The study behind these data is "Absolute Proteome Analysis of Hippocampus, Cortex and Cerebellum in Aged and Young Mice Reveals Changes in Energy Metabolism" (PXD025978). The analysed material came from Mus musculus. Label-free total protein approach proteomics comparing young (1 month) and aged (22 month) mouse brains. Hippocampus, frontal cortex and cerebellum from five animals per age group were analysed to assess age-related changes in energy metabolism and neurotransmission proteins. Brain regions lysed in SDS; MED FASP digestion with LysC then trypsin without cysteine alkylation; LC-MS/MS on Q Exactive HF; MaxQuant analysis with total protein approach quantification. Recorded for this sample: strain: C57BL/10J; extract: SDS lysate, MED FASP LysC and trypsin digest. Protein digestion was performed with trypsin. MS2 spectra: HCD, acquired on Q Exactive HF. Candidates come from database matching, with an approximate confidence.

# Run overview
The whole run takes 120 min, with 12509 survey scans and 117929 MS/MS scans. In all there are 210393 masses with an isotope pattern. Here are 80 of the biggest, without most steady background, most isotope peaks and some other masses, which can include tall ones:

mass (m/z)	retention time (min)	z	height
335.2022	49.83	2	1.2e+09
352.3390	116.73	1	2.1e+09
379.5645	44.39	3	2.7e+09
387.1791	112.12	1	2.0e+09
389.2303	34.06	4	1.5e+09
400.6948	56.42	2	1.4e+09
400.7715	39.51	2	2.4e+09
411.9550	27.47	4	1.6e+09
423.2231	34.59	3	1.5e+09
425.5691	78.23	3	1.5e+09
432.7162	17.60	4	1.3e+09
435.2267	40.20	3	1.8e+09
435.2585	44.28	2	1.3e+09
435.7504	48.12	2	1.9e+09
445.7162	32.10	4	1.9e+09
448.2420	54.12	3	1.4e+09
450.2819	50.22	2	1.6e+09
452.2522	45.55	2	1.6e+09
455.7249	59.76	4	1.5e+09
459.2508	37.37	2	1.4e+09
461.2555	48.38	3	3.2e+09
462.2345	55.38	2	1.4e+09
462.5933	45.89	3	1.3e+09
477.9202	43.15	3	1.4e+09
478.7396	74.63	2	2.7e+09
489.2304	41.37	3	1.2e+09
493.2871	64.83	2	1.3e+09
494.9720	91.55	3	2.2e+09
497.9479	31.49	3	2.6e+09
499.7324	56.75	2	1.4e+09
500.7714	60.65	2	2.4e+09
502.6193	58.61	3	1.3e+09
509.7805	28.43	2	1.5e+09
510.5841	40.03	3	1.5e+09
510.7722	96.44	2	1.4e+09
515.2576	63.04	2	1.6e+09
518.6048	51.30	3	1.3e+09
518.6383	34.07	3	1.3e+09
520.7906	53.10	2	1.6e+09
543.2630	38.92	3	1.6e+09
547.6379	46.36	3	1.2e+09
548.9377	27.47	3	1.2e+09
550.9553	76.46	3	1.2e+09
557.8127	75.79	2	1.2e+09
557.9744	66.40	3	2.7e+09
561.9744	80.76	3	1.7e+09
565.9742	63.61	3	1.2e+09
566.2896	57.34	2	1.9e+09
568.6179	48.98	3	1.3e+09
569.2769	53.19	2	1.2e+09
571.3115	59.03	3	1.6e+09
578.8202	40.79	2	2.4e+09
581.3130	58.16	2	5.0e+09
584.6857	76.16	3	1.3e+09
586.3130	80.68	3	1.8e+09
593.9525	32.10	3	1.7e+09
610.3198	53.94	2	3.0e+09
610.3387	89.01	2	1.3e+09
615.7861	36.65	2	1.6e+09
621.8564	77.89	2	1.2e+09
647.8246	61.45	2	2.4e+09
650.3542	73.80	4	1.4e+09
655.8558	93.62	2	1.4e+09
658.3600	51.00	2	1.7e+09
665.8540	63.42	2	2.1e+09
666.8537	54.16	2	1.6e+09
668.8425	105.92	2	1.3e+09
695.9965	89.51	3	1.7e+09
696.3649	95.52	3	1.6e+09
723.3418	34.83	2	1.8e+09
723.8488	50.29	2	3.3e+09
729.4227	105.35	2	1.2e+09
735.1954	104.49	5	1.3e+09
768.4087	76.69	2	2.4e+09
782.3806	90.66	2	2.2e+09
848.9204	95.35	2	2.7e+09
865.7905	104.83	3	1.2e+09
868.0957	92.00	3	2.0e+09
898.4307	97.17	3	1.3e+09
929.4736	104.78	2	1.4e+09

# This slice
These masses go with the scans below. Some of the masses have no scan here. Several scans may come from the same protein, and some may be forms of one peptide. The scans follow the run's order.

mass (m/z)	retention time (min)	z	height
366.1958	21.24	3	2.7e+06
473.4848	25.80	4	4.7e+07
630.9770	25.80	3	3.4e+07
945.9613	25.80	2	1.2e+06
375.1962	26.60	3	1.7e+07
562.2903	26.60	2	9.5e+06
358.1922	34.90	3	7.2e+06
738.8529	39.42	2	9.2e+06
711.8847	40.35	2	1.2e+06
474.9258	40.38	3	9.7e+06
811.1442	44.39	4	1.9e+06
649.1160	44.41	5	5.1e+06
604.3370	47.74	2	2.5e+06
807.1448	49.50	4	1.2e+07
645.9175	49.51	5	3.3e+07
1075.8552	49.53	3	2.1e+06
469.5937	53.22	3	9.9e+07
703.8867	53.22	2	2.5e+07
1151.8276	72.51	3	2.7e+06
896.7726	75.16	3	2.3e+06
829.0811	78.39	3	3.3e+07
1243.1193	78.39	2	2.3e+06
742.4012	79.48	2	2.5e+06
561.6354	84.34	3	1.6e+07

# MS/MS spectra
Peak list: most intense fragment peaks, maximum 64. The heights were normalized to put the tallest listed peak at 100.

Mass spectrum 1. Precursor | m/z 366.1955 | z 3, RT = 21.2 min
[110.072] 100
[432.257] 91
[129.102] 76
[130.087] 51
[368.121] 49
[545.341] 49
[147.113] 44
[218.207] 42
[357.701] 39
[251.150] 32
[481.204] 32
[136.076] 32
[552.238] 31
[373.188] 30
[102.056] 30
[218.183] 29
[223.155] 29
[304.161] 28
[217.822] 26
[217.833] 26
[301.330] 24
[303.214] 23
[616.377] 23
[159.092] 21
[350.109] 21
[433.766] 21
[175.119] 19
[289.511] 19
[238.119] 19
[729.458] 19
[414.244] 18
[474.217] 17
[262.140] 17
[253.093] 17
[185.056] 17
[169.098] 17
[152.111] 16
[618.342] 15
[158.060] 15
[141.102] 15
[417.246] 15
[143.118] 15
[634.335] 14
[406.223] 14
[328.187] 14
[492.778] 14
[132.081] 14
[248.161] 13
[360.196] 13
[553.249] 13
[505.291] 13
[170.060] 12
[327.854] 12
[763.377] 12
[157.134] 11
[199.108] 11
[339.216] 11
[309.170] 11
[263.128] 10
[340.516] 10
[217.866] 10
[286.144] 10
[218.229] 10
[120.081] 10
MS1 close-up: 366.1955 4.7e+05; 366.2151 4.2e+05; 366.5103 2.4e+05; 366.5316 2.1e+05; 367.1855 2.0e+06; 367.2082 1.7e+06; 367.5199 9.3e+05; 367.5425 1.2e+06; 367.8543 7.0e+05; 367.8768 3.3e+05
Identified fragments:
147.11,y1
303.21,y2
152.11,y2++
432.26,y3
545.34,y4
616.38,y5
729.46,y6
433.77,y7++
289.51,y7+++
327.85,y8+++
368.12,b3
481.20,b4
552.24,b5
129.10,y1-H2O
130.09,y1-NH3
414.24,y3-H2O
350.11,b3-H2O
360.20,precursor-H2O+++
102.06,immonium E
110.07,immonium H
328.19,y8+++ isotope
Rank 1: DN[Deamidated]HLAIERK (98%)

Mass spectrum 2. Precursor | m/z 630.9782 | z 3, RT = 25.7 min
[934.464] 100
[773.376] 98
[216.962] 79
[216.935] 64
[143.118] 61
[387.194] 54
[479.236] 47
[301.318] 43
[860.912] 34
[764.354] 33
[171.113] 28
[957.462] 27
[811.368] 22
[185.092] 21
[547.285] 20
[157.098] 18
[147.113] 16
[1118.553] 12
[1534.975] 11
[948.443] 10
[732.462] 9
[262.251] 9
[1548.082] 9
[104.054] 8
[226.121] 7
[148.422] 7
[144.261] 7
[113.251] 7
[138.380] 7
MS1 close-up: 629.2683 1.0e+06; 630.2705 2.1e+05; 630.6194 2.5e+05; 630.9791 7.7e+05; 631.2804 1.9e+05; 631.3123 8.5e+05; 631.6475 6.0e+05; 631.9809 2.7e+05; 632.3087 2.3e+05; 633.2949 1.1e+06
Identified fragments:
147.11,y1
547.29,y4
773.38,y6
387.19,y6++
957.46,y8
479.24,y8++
860.91,y14++
171.11,b2
934.46,b8
1118.55,b10
143.12,a2
157.10,internal-PS-CO
185.09,internal-PS
Rank 1: AVVYRETDPSPEERDK (90%)

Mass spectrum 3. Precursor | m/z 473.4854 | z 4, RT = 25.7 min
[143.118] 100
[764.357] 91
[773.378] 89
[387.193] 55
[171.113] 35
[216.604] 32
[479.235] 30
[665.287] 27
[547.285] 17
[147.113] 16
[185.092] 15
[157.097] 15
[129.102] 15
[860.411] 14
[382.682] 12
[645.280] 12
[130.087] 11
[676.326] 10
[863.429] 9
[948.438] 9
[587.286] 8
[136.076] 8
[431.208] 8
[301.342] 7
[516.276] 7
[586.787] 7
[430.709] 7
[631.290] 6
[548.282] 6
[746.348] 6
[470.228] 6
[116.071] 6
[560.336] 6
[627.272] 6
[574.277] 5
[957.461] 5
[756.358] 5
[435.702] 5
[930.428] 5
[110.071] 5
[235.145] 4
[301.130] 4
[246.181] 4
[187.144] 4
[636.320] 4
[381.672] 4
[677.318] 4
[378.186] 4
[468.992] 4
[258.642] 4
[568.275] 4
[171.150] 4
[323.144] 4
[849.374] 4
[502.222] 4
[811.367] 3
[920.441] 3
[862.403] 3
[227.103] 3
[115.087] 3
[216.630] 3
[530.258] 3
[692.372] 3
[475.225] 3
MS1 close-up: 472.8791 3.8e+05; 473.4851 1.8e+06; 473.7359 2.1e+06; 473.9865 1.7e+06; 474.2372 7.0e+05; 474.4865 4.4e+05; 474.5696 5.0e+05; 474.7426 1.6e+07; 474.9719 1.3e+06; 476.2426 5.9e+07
Same neutral mass as scan 2, at another charge and at about the same time. The peaks in common include scan 2's b2, y1, y4, y6, y6++, y8 and y8++.
Identified fragments:
147.11,y1
547.29,y4
676.33,y5
773.38,y6
387.19,y6++
860.41,y7
430.71,y7++
957.46,y8
479.24,y8++
574.28,y14+++
171.11,b2
129.10,y1-H2O
130.09,y1-NH3
530.26,y4-NH3
756.36,y6-NH3
378.19,y6-H2O++
470.23,y8-H2O++
143.12,a2
157.10,internal-PS-CO
185.09,internal-PS
227.10,internal-PE
502.22,internal-RETD
548.28,internal-VYRE
627.27,internal-PEERD
136.08,immonium Y
Rank 1: AVVYRETDPSPEERDK (99%)

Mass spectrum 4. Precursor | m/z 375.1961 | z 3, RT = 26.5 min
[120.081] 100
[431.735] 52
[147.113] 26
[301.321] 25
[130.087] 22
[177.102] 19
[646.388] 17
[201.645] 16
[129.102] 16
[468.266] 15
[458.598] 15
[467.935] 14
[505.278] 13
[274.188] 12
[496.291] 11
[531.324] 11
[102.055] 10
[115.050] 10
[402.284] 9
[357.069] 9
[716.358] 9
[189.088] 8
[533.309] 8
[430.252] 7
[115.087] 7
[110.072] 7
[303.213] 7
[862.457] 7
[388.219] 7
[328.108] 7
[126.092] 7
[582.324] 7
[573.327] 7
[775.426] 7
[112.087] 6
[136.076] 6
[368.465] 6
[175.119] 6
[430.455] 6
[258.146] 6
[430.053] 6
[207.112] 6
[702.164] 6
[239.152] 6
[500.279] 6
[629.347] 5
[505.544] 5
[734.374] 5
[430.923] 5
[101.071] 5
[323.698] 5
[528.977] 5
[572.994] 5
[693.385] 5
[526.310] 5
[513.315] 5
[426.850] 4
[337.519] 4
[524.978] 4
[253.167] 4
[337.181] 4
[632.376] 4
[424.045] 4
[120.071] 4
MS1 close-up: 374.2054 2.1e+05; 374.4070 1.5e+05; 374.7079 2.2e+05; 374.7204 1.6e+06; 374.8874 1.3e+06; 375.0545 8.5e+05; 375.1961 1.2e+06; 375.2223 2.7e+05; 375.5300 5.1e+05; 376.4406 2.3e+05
Identified fragments:
147.11,y1
646.39,y5
323.70,y5++
775.43,y6
388.22,y6++
862.46,y7
431.74,y7++
337.18,y8+++
115.05,b2
129.10,y1-H2O
130.09,y1-NH3
258.15,y2-H2O
500.28,internal-ETRI
102.06,immonium E
112.09,immonium R-NH3
120.08,immonium F
337.52,y8+++ isotope
Rank 1: GGFSETRIEK (99%)

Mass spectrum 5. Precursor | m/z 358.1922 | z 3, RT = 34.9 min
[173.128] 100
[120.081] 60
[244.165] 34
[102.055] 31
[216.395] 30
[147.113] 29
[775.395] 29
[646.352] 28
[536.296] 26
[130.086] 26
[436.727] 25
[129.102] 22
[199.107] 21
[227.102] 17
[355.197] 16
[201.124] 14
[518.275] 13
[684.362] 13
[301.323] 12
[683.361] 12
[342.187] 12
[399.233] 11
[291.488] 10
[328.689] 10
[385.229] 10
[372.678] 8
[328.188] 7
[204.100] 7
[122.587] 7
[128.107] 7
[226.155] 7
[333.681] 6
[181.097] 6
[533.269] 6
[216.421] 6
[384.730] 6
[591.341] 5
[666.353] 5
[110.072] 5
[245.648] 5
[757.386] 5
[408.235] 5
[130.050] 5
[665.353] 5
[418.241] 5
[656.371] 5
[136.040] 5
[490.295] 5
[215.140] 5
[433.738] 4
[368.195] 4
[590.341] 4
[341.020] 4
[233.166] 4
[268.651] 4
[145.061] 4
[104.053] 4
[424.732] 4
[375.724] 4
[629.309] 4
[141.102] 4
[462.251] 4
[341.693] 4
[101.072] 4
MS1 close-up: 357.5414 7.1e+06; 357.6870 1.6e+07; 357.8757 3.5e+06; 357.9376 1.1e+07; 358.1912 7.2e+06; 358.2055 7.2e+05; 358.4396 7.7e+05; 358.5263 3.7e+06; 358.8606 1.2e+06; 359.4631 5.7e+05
Identified fragments:
147.11,y1
418.24,y3
533.27,y4
646.35,y5
775.40,y6
436.73,y7++
291.49,y7+++
201.12,b2
129.10,y1-H2O
130.09,y1-NH3
757.39,y6-H2O
173.13,a2
102.06,immonium E
Rank 1: SLPELDRDK (99%)

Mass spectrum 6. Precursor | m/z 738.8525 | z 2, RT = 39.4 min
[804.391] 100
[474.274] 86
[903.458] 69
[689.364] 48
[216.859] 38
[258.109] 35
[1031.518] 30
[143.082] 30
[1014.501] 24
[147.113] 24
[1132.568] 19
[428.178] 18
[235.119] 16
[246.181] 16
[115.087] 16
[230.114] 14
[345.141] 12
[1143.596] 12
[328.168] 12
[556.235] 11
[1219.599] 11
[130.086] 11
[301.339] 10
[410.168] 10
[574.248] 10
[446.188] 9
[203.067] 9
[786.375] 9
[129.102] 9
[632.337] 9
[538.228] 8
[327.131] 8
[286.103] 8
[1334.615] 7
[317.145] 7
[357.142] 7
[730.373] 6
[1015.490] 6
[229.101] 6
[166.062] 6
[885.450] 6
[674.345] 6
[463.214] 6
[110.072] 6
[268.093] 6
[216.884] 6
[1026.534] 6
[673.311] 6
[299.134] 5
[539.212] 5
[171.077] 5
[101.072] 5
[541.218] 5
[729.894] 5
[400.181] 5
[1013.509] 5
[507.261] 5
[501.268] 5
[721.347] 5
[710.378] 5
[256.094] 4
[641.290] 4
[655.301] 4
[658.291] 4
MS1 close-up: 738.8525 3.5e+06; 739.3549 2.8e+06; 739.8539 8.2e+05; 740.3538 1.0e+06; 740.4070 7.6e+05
Identified fragments:
147.11,y1
246.18,y2
474.27,y4
632.34,y6
689.36,y7
804.39,y8
903.46,y9
1031.52,y10
1132.57,y11
1219.60,y12
1334.62,y13
143.08,b2
258.11,b3
345.14,b4
446.19,b5
574.25,b6
673.31,b7
129.10,y1-H2O
130.09,y1-NH3
786.38,y8-H2O
885.45,y9-H2O
1013.51,y10-H2O
1014.50,y10-NH3
507.26,y10-H2O++
327.13,b4-H2O
428.18,b5-H2O
556.24,b6-H2O
655.30,b7-H2O
115.09,a2
230.11,a3
317.15,a4
203.07,internal-DS
229.10,internal-PM
328.17,internal-PMV
400.18,internal-QVDG
101.07,immonium Q
Rank 1: AADSTQVDGGTPMVK (99%)

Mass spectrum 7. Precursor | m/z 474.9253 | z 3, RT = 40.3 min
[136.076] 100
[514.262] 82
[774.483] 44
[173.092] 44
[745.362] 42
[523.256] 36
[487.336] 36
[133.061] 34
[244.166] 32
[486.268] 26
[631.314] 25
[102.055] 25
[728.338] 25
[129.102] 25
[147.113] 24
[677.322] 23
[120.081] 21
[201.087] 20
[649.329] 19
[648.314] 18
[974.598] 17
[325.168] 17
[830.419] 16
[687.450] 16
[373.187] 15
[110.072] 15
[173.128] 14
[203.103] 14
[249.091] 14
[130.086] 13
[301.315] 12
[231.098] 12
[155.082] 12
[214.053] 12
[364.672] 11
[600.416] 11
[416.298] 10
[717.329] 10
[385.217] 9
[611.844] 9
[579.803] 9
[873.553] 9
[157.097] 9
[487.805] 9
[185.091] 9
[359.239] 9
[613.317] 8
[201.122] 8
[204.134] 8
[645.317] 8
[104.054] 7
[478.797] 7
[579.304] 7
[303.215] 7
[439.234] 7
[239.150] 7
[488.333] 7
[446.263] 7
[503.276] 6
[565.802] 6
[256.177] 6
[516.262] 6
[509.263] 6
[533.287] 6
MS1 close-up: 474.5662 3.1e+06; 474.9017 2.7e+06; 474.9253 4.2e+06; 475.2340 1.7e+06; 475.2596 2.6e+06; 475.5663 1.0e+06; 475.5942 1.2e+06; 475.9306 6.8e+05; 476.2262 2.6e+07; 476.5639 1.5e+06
Identified fragments:
147.11,y1
303.22,y2
416.30,y3
487.34,y4
600.42,y5
687.45,y6
774.48,y7
873.55,y8
974.60,y9
487.81,y9++
611.84,y11++
201.09,b2
129.10,y1-H2O
130.09,y1-NH3
478.80,y9-H2O++
173.09,a2
102.06,immonium E
104.05,immonium M
Rank 1: AETM[Oxidation]TVSSLAIRK (99%)

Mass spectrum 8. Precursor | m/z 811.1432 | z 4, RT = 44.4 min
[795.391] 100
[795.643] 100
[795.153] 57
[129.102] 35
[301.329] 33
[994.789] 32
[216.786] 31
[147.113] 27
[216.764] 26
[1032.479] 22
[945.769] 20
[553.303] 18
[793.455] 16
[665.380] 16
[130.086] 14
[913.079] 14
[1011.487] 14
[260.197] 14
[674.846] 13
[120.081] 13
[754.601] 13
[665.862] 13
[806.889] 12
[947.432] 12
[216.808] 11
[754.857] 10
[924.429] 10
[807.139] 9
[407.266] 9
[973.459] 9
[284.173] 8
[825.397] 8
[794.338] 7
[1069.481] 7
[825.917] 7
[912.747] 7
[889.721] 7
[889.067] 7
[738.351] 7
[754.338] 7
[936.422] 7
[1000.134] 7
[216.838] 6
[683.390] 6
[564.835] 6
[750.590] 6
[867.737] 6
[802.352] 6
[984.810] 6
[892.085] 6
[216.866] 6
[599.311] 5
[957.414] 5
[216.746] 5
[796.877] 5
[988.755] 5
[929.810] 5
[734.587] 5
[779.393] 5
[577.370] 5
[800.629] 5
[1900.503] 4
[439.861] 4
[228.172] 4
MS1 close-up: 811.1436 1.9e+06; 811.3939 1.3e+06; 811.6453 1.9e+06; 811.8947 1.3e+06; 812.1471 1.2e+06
Identified fragments:
147.11,y1
260.20,y2
407.27,y3
577.37,y5
553.30,y9++
674.85,y11++
796.88,y13++
228.17,b2
564.84,b10++
665.86,b12++
825.40,b15++
947.43,b17++
889.07,b23+++
912.75,b24+++
945.77,b25+++
994.79,b26+++
1032.48,b27+++
129.10,y1-H2O
130.09,y1-NH3
806.89,precursor-NH3++++
120.08,immonium F
807.14,precursor-NH3++++ isotope
913.08,b24+++ isotope
Rank 1: VKPPRPRAPESDM[Oxidation]GDEDQDQERDAVFLK (90%)

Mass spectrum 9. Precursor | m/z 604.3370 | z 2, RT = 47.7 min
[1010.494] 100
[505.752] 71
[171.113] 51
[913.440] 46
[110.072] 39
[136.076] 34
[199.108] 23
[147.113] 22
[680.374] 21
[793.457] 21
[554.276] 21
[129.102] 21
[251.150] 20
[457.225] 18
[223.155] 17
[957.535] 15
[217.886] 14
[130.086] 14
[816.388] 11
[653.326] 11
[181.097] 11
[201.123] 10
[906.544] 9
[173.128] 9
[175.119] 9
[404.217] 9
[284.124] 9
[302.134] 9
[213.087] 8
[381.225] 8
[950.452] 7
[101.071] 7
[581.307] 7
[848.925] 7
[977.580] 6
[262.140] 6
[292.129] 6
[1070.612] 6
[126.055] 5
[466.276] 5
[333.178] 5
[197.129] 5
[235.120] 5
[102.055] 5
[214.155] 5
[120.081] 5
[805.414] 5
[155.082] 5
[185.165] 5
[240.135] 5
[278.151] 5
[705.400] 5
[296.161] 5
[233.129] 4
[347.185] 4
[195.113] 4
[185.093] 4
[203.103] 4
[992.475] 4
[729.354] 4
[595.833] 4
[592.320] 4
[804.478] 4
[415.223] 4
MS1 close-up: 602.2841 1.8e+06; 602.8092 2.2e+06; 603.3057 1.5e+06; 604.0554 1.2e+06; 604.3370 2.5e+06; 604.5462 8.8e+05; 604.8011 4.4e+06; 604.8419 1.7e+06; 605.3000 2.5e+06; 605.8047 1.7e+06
Identified fragments:
147.11,y1
466.28,y3
581.31,y4
680.37,y5
793.46,y6
906.54,y7
977.58,y8
302.13,b3
415.22,b4
129.10,y1-H2O
130.09,y1-NH3
213.09,b2-H2O
284.12,b3-H2O
102.06,a1
203.10,a2
136.08,immonium Y
Rank 1: ETALLVDRYK (99%)
Probably mixed in: TPPPYSVYER (2+), giving y1 175.12, b2 199.11, b3 296.16, y5 653.33, y6 816.39, y7 913.44, y8 1010.49

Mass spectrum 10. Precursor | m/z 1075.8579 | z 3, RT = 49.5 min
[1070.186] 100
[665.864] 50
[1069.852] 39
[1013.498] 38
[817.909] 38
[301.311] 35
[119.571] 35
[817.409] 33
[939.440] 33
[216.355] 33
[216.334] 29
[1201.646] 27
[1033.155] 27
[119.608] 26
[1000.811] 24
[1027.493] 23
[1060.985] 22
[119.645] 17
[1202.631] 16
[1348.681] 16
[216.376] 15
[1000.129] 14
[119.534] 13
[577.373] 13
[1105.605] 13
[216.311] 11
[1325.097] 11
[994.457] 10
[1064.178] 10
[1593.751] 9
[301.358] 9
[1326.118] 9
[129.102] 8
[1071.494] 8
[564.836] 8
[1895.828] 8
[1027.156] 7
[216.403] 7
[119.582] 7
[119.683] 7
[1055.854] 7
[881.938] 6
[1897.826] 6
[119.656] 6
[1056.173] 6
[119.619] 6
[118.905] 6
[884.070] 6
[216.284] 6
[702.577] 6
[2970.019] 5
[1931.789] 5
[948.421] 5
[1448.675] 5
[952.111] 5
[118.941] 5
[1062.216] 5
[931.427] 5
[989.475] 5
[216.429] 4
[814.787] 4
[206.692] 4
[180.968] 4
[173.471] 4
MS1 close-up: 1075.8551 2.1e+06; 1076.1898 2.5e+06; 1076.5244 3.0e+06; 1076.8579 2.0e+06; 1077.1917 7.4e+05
Compared with scan 8, the neutral mass is about 15.99 Da lighter. Recurring here: scan 8's b10++, b12++ and y5. Moved by the same mass, divided by the ion's charge: scan 8's b15++ to 817.41, b17++ to 939.44.
Identified fragments:
577.37,y5
1105.61,y9
1348.68,y11
1895.83,y16
948.42,y16++
1000.13,y26+++
564.84,b10++
665.86,b12++
817.41,b15++
881.94,b16++
939.44,b17++
1060.99,b19++
1325.10,b23++
129.10,y1-H2O
1202.63,y10-H2O
994.46,b18-H2O++
1069.85,precursor-H2O+++
1070.19,precursor-NH3+++
817.91,b15++ isotope
Rank 1: VKPPRPRAPESDMGDEDQDQERDAVFLK (90%)

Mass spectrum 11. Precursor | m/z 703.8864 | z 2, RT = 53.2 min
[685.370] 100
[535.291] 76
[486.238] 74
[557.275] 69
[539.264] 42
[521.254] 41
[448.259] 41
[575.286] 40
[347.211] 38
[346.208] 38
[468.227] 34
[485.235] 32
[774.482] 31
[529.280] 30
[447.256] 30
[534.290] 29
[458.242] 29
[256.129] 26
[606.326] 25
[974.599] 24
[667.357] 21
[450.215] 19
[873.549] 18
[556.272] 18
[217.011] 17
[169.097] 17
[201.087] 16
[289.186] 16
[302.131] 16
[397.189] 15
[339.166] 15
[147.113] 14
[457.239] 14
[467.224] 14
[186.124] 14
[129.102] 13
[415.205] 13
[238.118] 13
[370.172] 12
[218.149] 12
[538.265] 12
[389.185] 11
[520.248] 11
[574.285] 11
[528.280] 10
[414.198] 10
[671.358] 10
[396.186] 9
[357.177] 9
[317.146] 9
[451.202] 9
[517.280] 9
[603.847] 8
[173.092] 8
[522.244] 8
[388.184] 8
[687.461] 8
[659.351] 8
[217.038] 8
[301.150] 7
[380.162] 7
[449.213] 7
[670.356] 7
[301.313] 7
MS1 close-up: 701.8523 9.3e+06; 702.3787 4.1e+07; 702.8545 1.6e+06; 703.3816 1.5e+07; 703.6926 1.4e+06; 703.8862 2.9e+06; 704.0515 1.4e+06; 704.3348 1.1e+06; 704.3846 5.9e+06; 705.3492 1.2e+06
Relative to scan 7, the neutral mass is about 16.00 Da lighter. Recurring here: scan 7's b2, y1, y7, y8 and y9. Shifted by that mass, divided by the ion's charge: scan 7's y11++ to 603.85.
Identified fragments:
147.11,y1
774.48,y7
873.55,y8
974.60,y9
603.85,y11++
201.09,b2
302.13,b3
129.10,y1-H2O
173.09,a2
Rank 1: AETMTVSSLAIRK (90%)

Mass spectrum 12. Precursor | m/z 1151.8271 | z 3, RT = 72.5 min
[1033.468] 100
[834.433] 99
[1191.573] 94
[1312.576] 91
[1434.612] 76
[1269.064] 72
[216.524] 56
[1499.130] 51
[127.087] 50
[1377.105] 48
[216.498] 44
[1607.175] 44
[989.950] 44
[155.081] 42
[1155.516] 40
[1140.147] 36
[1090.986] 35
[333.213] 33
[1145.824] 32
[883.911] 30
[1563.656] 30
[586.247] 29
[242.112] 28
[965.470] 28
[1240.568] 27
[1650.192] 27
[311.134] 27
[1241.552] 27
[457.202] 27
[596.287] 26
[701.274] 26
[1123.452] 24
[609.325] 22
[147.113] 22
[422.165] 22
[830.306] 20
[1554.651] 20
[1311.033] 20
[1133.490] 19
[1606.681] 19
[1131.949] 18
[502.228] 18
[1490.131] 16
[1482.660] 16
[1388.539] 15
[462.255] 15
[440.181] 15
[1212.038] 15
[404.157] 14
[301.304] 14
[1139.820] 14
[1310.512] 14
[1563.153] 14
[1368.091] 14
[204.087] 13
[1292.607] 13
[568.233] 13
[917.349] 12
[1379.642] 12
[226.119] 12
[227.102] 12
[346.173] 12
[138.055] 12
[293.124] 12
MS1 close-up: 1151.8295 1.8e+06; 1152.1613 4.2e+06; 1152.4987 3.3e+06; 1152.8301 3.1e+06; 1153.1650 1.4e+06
Identified fragments:
147.11,y1
333.21,y3
462.26,y4
609.33,y5
834.43,y7
965.47,y8
1191.57,y10
596.29,y10++
1292.61,y11
1379.64,y12
1482.66,y13
883.91,y16++
989.95,y18++
1033.47,y19++
1090.99,y20++
1155.52,y21++
1212.04,y22++
1240.57,y23++
1269.06,y24++
1312.58,y25++
1377.11,y26++
1434.61,y27++
1499.13,y28++
1563.15,y29++
1606.68,y30++
1650.19,y31++
155.08,b2
242.11,b3
457.20,b5
586.25,b6
701.27,b7
830.31,b8
917.35,b9
1388.54,b14
1131.95,b23++
1310.51,b26++
1368.09,y26-H2O++
1490.13,y28-H2O++
1554.65,y29-NH3++
311.13,b4-H2O
440.18,b5-NH3
568.23,b6-H2O
1123.45,b23-NH3++
127.09,a2
1145.82,precursor-H2O+++
226.12,internal-PQ
227.10,internal-PE
502.23,internal-PQFE
1563.66,y29++ isotope
1607.18,y30++ isotope
Rank 1: GPSSQEDESGGLEDSPDRGACSTPEMPQFESVK (99%)

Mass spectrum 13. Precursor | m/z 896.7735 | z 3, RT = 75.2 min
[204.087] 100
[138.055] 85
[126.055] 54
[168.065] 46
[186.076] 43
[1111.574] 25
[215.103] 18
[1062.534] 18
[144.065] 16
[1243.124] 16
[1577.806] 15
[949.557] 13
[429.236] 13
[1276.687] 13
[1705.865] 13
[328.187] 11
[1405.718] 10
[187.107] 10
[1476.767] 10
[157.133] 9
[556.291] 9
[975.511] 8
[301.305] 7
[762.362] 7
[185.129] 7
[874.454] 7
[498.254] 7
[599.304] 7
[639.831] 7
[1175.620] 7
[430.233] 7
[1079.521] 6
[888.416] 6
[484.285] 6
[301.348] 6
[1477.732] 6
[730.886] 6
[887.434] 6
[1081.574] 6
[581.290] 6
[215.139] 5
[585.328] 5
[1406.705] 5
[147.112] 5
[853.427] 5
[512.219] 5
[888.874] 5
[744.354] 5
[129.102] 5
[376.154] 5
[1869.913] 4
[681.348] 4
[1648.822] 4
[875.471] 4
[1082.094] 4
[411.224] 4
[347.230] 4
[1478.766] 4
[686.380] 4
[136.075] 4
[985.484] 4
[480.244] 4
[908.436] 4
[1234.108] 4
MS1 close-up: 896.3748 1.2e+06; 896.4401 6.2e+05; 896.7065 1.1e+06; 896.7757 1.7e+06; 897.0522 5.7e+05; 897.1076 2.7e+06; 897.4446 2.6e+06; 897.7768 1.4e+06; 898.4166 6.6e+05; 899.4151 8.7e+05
Identified fragments:
147.11,y1
347.23,y3
484.29,y4
585.33,y5
686.38,y6
874.45,y8
975.51,y9
1062.53,y10
1175.62,y11
1276.69,y12
1405.72,y13
1476.77,y14
1577.81,y15
1648.82,y16
1705.87,y17
853.43,y17++
985.48,y19++
1079.52,y21++
215.10,b2
328.19,b3
429.24,b4
908.44,b9
129.10,y1-H2O
411.22,b4-H2O
498.25,b5-H2O
599.30,b6-H2O
762.36,b7-H2O
187.11,a2
138.06,HexNAc fragment oxonium
144.07,HexNAc fragment oxonium
168.07,HexNAc-2H2O oxonium
186.08,HexNAc-H2O oxonium
204.09,HexNAc oxonium
1243.12,Y0++
215.14,internal-LT
136.08,immonium Y
Rank 1: DVLTSTYGATAETLSTSTTTHVTK with O-linked sugar of composition HexNAc1 (+203.079 Da); the site is not settled (90%)

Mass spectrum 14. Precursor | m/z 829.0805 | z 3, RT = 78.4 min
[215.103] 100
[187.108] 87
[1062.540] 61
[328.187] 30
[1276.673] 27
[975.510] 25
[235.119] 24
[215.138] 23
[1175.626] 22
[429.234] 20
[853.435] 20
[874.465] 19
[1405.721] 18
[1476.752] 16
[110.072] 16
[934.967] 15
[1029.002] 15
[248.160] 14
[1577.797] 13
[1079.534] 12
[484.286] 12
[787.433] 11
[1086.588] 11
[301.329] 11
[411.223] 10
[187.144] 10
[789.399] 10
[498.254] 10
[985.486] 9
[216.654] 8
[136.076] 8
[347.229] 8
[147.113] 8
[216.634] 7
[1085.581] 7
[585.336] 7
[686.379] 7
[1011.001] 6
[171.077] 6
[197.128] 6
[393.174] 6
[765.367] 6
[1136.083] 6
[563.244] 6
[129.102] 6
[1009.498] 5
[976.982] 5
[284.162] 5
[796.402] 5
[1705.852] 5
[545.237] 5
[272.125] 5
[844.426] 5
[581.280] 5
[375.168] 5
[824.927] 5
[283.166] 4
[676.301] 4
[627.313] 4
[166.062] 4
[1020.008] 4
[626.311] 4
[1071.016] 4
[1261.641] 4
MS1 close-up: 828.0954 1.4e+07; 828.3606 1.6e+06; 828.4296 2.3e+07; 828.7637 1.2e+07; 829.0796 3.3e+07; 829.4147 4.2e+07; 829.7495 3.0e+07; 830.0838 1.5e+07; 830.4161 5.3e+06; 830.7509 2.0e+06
Identified fragments:
147.11,y1
248.16,y2
347.23,y3
484.29,y4
585.34,y5
686.38,y6
787.43,y7
874.47,y8
975.51,y9
1062.54,y10
1175.63,y11
1276.67,y12
1405.72,y13
1476.75,y14
1577.80,y15
789.40,y15++
824.93,y16++
1705.85,y17
853.44,y17++
934.97,y18++
985.49,y19++
1029.00,y20++
1079.53,y21++
1136.08,y22++
215.10,b2
328.19,b3
429.23,b4
1009.50,b10
129.10,y1-H2O
284.16,y5-H2O++
844.43,y17-H2O++
976.98,y19-NH3++
1020.01,y20-H2O++
1071.02,y21-NH3++
411.22,b4-H2O
498.25,b5-H2O
187.11,a2
187.14,internal-LT-CO
197.13,internal-LT-H2O
215.14,internal-LT
393.17,internal-TYGA
110.07,immonium H
136.08,immonium Y
Rank 1: DVLTSTYGATAETLSTSTTTHVTK (99%)

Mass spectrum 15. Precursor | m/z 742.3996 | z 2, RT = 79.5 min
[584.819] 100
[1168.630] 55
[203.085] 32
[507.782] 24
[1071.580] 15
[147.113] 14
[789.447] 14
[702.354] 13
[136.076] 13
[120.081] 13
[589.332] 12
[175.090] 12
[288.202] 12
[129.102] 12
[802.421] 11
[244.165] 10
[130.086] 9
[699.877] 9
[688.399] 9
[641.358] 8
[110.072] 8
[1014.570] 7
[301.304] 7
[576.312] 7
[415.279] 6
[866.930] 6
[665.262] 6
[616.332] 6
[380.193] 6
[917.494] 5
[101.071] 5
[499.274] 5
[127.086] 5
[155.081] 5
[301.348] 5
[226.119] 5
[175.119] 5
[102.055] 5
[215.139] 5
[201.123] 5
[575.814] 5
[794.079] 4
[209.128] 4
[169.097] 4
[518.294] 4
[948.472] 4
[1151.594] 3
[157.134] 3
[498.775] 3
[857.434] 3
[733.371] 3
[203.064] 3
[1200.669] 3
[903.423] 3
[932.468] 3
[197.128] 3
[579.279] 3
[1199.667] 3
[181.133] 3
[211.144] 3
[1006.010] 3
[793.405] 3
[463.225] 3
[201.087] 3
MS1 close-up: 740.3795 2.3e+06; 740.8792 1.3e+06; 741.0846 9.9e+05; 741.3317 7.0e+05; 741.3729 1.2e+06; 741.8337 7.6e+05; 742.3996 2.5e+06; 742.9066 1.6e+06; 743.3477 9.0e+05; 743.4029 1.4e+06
Identified fragments:
175.12,y1
288.20,y2
518.29,y4
589.33,y5
688.40,y6
789.45,y7
507.78,y9++
1071.58,y10
1168.63,y11
584.82,y11++
641.36,y12++
203.09,b2
498.78,y9-H2O++
499.27,y9-NH3++
575.81,y11-H2O++
576.31,y11-NH3++
175.09,a2
127.09,internal-PG-CO
155.08,internal-PG
201.12,internal-TV
211.14,internal-IP
226.12,internal-PQ
380.19,internal-PGPQ
101.07,immonium Q
102.06,immonium E
Rank 1: AMIPGPQTVATEIR (99%)

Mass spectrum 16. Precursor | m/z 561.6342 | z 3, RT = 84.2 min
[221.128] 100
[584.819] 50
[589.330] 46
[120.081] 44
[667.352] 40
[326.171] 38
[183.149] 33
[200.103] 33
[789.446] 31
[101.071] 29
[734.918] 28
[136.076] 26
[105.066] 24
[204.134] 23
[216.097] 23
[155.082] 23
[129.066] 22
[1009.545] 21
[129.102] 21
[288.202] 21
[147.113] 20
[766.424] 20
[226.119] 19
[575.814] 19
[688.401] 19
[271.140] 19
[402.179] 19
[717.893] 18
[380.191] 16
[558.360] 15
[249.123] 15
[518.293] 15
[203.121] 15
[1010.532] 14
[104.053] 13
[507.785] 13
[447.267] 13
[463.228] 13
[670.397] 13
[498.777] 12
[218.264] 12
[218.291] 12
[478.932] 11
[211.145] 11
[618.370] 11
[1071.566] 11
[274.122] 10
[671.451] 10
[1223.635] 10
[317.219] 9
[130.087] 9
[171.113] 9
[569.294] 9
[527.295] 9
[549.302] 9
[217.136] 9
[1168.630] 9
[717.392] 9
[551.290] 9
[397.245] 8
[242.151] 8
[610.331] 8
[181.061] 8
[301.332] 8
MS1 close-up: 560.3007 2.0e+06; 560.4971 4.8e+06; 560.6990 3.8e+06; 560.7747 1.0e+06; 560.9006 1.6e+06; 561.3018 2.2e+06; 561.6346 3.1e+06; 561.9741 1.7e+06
Relative to scan 15, this peptide measures about 199.10 Da heavier. The peaks in common include that scan's y4, y5, y6, y7, y9++, y10, y11 and y11++. Shifted by that mass: scan 15's b2 to 402.18 (b5 here).
Identified fragments:
288.20,y2
518.29,y4
589.33,y5
688.40,y6
789.45,y7
507.79,y9++
1071.57,y10
1168.63,y11
584.82,y11++
129.07,b2
200.10,b3
271.14,b4
402.18,b5
498.78,y9-H2O++
527.30,y10-H2O++
575.81,y11-H2O++
101.07,a2
274.12,internal-AAM
380.19,internal-PGPQ
104.05,immonium M
Rank 1: GAAAMIPGPQTVATEIR (99%)
Probably mixed in: TFPLDVGSVVGYSGRK (3+), giving y1 147.11, b2 249.12, y4 447.27, y5 610.33, y6 667.35, y7 766.42, y10 1009.55, y12 1223.64

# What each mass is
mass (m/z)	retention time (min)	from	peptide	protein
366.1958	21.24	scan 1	DN[Deamidated]HLAIERK	Epb41l1
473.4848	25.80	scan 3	AVVYRETDPSPEERDK	Epb41l1
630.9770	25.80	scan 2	AVVYRETDPSPEERDK	Epb41l1
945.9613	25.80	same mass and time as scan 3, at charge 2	AVVYRETDPSPEERDK	Epb41l1
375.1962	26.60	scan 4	GGFSETRIEK	Epb41l1
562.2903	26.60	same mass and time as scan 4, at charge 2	GGFSETRIEK	Epb41l1
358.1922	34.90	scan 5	SLPELDRDK	Epb41l1
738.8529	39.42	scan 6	AADSTQVDGGTPMVK	Epb41l1
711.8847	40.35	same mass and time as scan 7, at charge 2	AETM[Oxidation]TVSSLAIRK	Epb41l1
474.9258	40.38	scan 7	AETM[Oxidation]TVSSLAIRK	Epb41l1
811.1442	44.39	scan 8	VKPPRPRAPESDM[Oxidation]GDEDQDQERDAVFLK	Epb41l1
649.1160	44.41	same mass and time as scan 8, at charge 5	VKPPRPRAPESDM[Oxidation]GDEDQDQERDAVFLK	Epb41l1
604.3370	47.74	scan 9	ETALLVDRYK	Cstf3
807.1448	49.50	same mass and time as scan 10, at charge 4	VKPPRPRAPESDMGDEDQDQERDAVFLK	Epb41l1
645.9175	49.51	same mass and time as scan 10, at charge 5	VKPPRPRAPESDMGDEDQDQERDAVFLK	Epb41l1
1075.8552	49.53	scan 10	VKPPRPRAPESDMGDEDQDQERDAVFLK	Epb41l1
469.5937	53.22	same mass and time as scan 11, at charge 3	AETMTVSSLAIRK	Epb41l1
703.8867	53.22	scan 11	AETMTVSSLAIRK	Epb41l1
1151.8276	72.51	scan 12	GPSSQEDESGGLEDSPDRGACSTPEMPQFESVK	Epb41l1
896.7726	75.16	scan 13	DVLTSTYGATAETLSTSTTTHVTK, carrying O-linked sugar of composition HexNAc1 (+203.079 Da) at an undetermined site	Epb41l1
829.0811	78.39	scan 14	DVLTSTYGATAETLSTSTTTHVTK	Epb41l1
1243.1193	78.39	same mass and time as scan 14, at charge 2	DVLTSTYGATAETLSTSTTTHVTK	Epb41l1
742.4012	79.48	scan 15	AMIPGPQTVATEIR	Epb41l1
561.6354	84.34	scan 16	GAAAMIPGPQTVATEIR	Epb41l1

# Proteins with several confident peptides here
- Scans 1, 2, 3, 4, 5, 6, 7, 8, 10, 11, 12, 13, 14, 15 and 16: 11 peptides of Band 4.1-like protein 1 (Epb41l1, Q9Z2H5). These scans cover residues 568-604, 639-647, 663-708, 722-736, 763-779, 788-811, 815-824 and 859-874 of its 879 residues.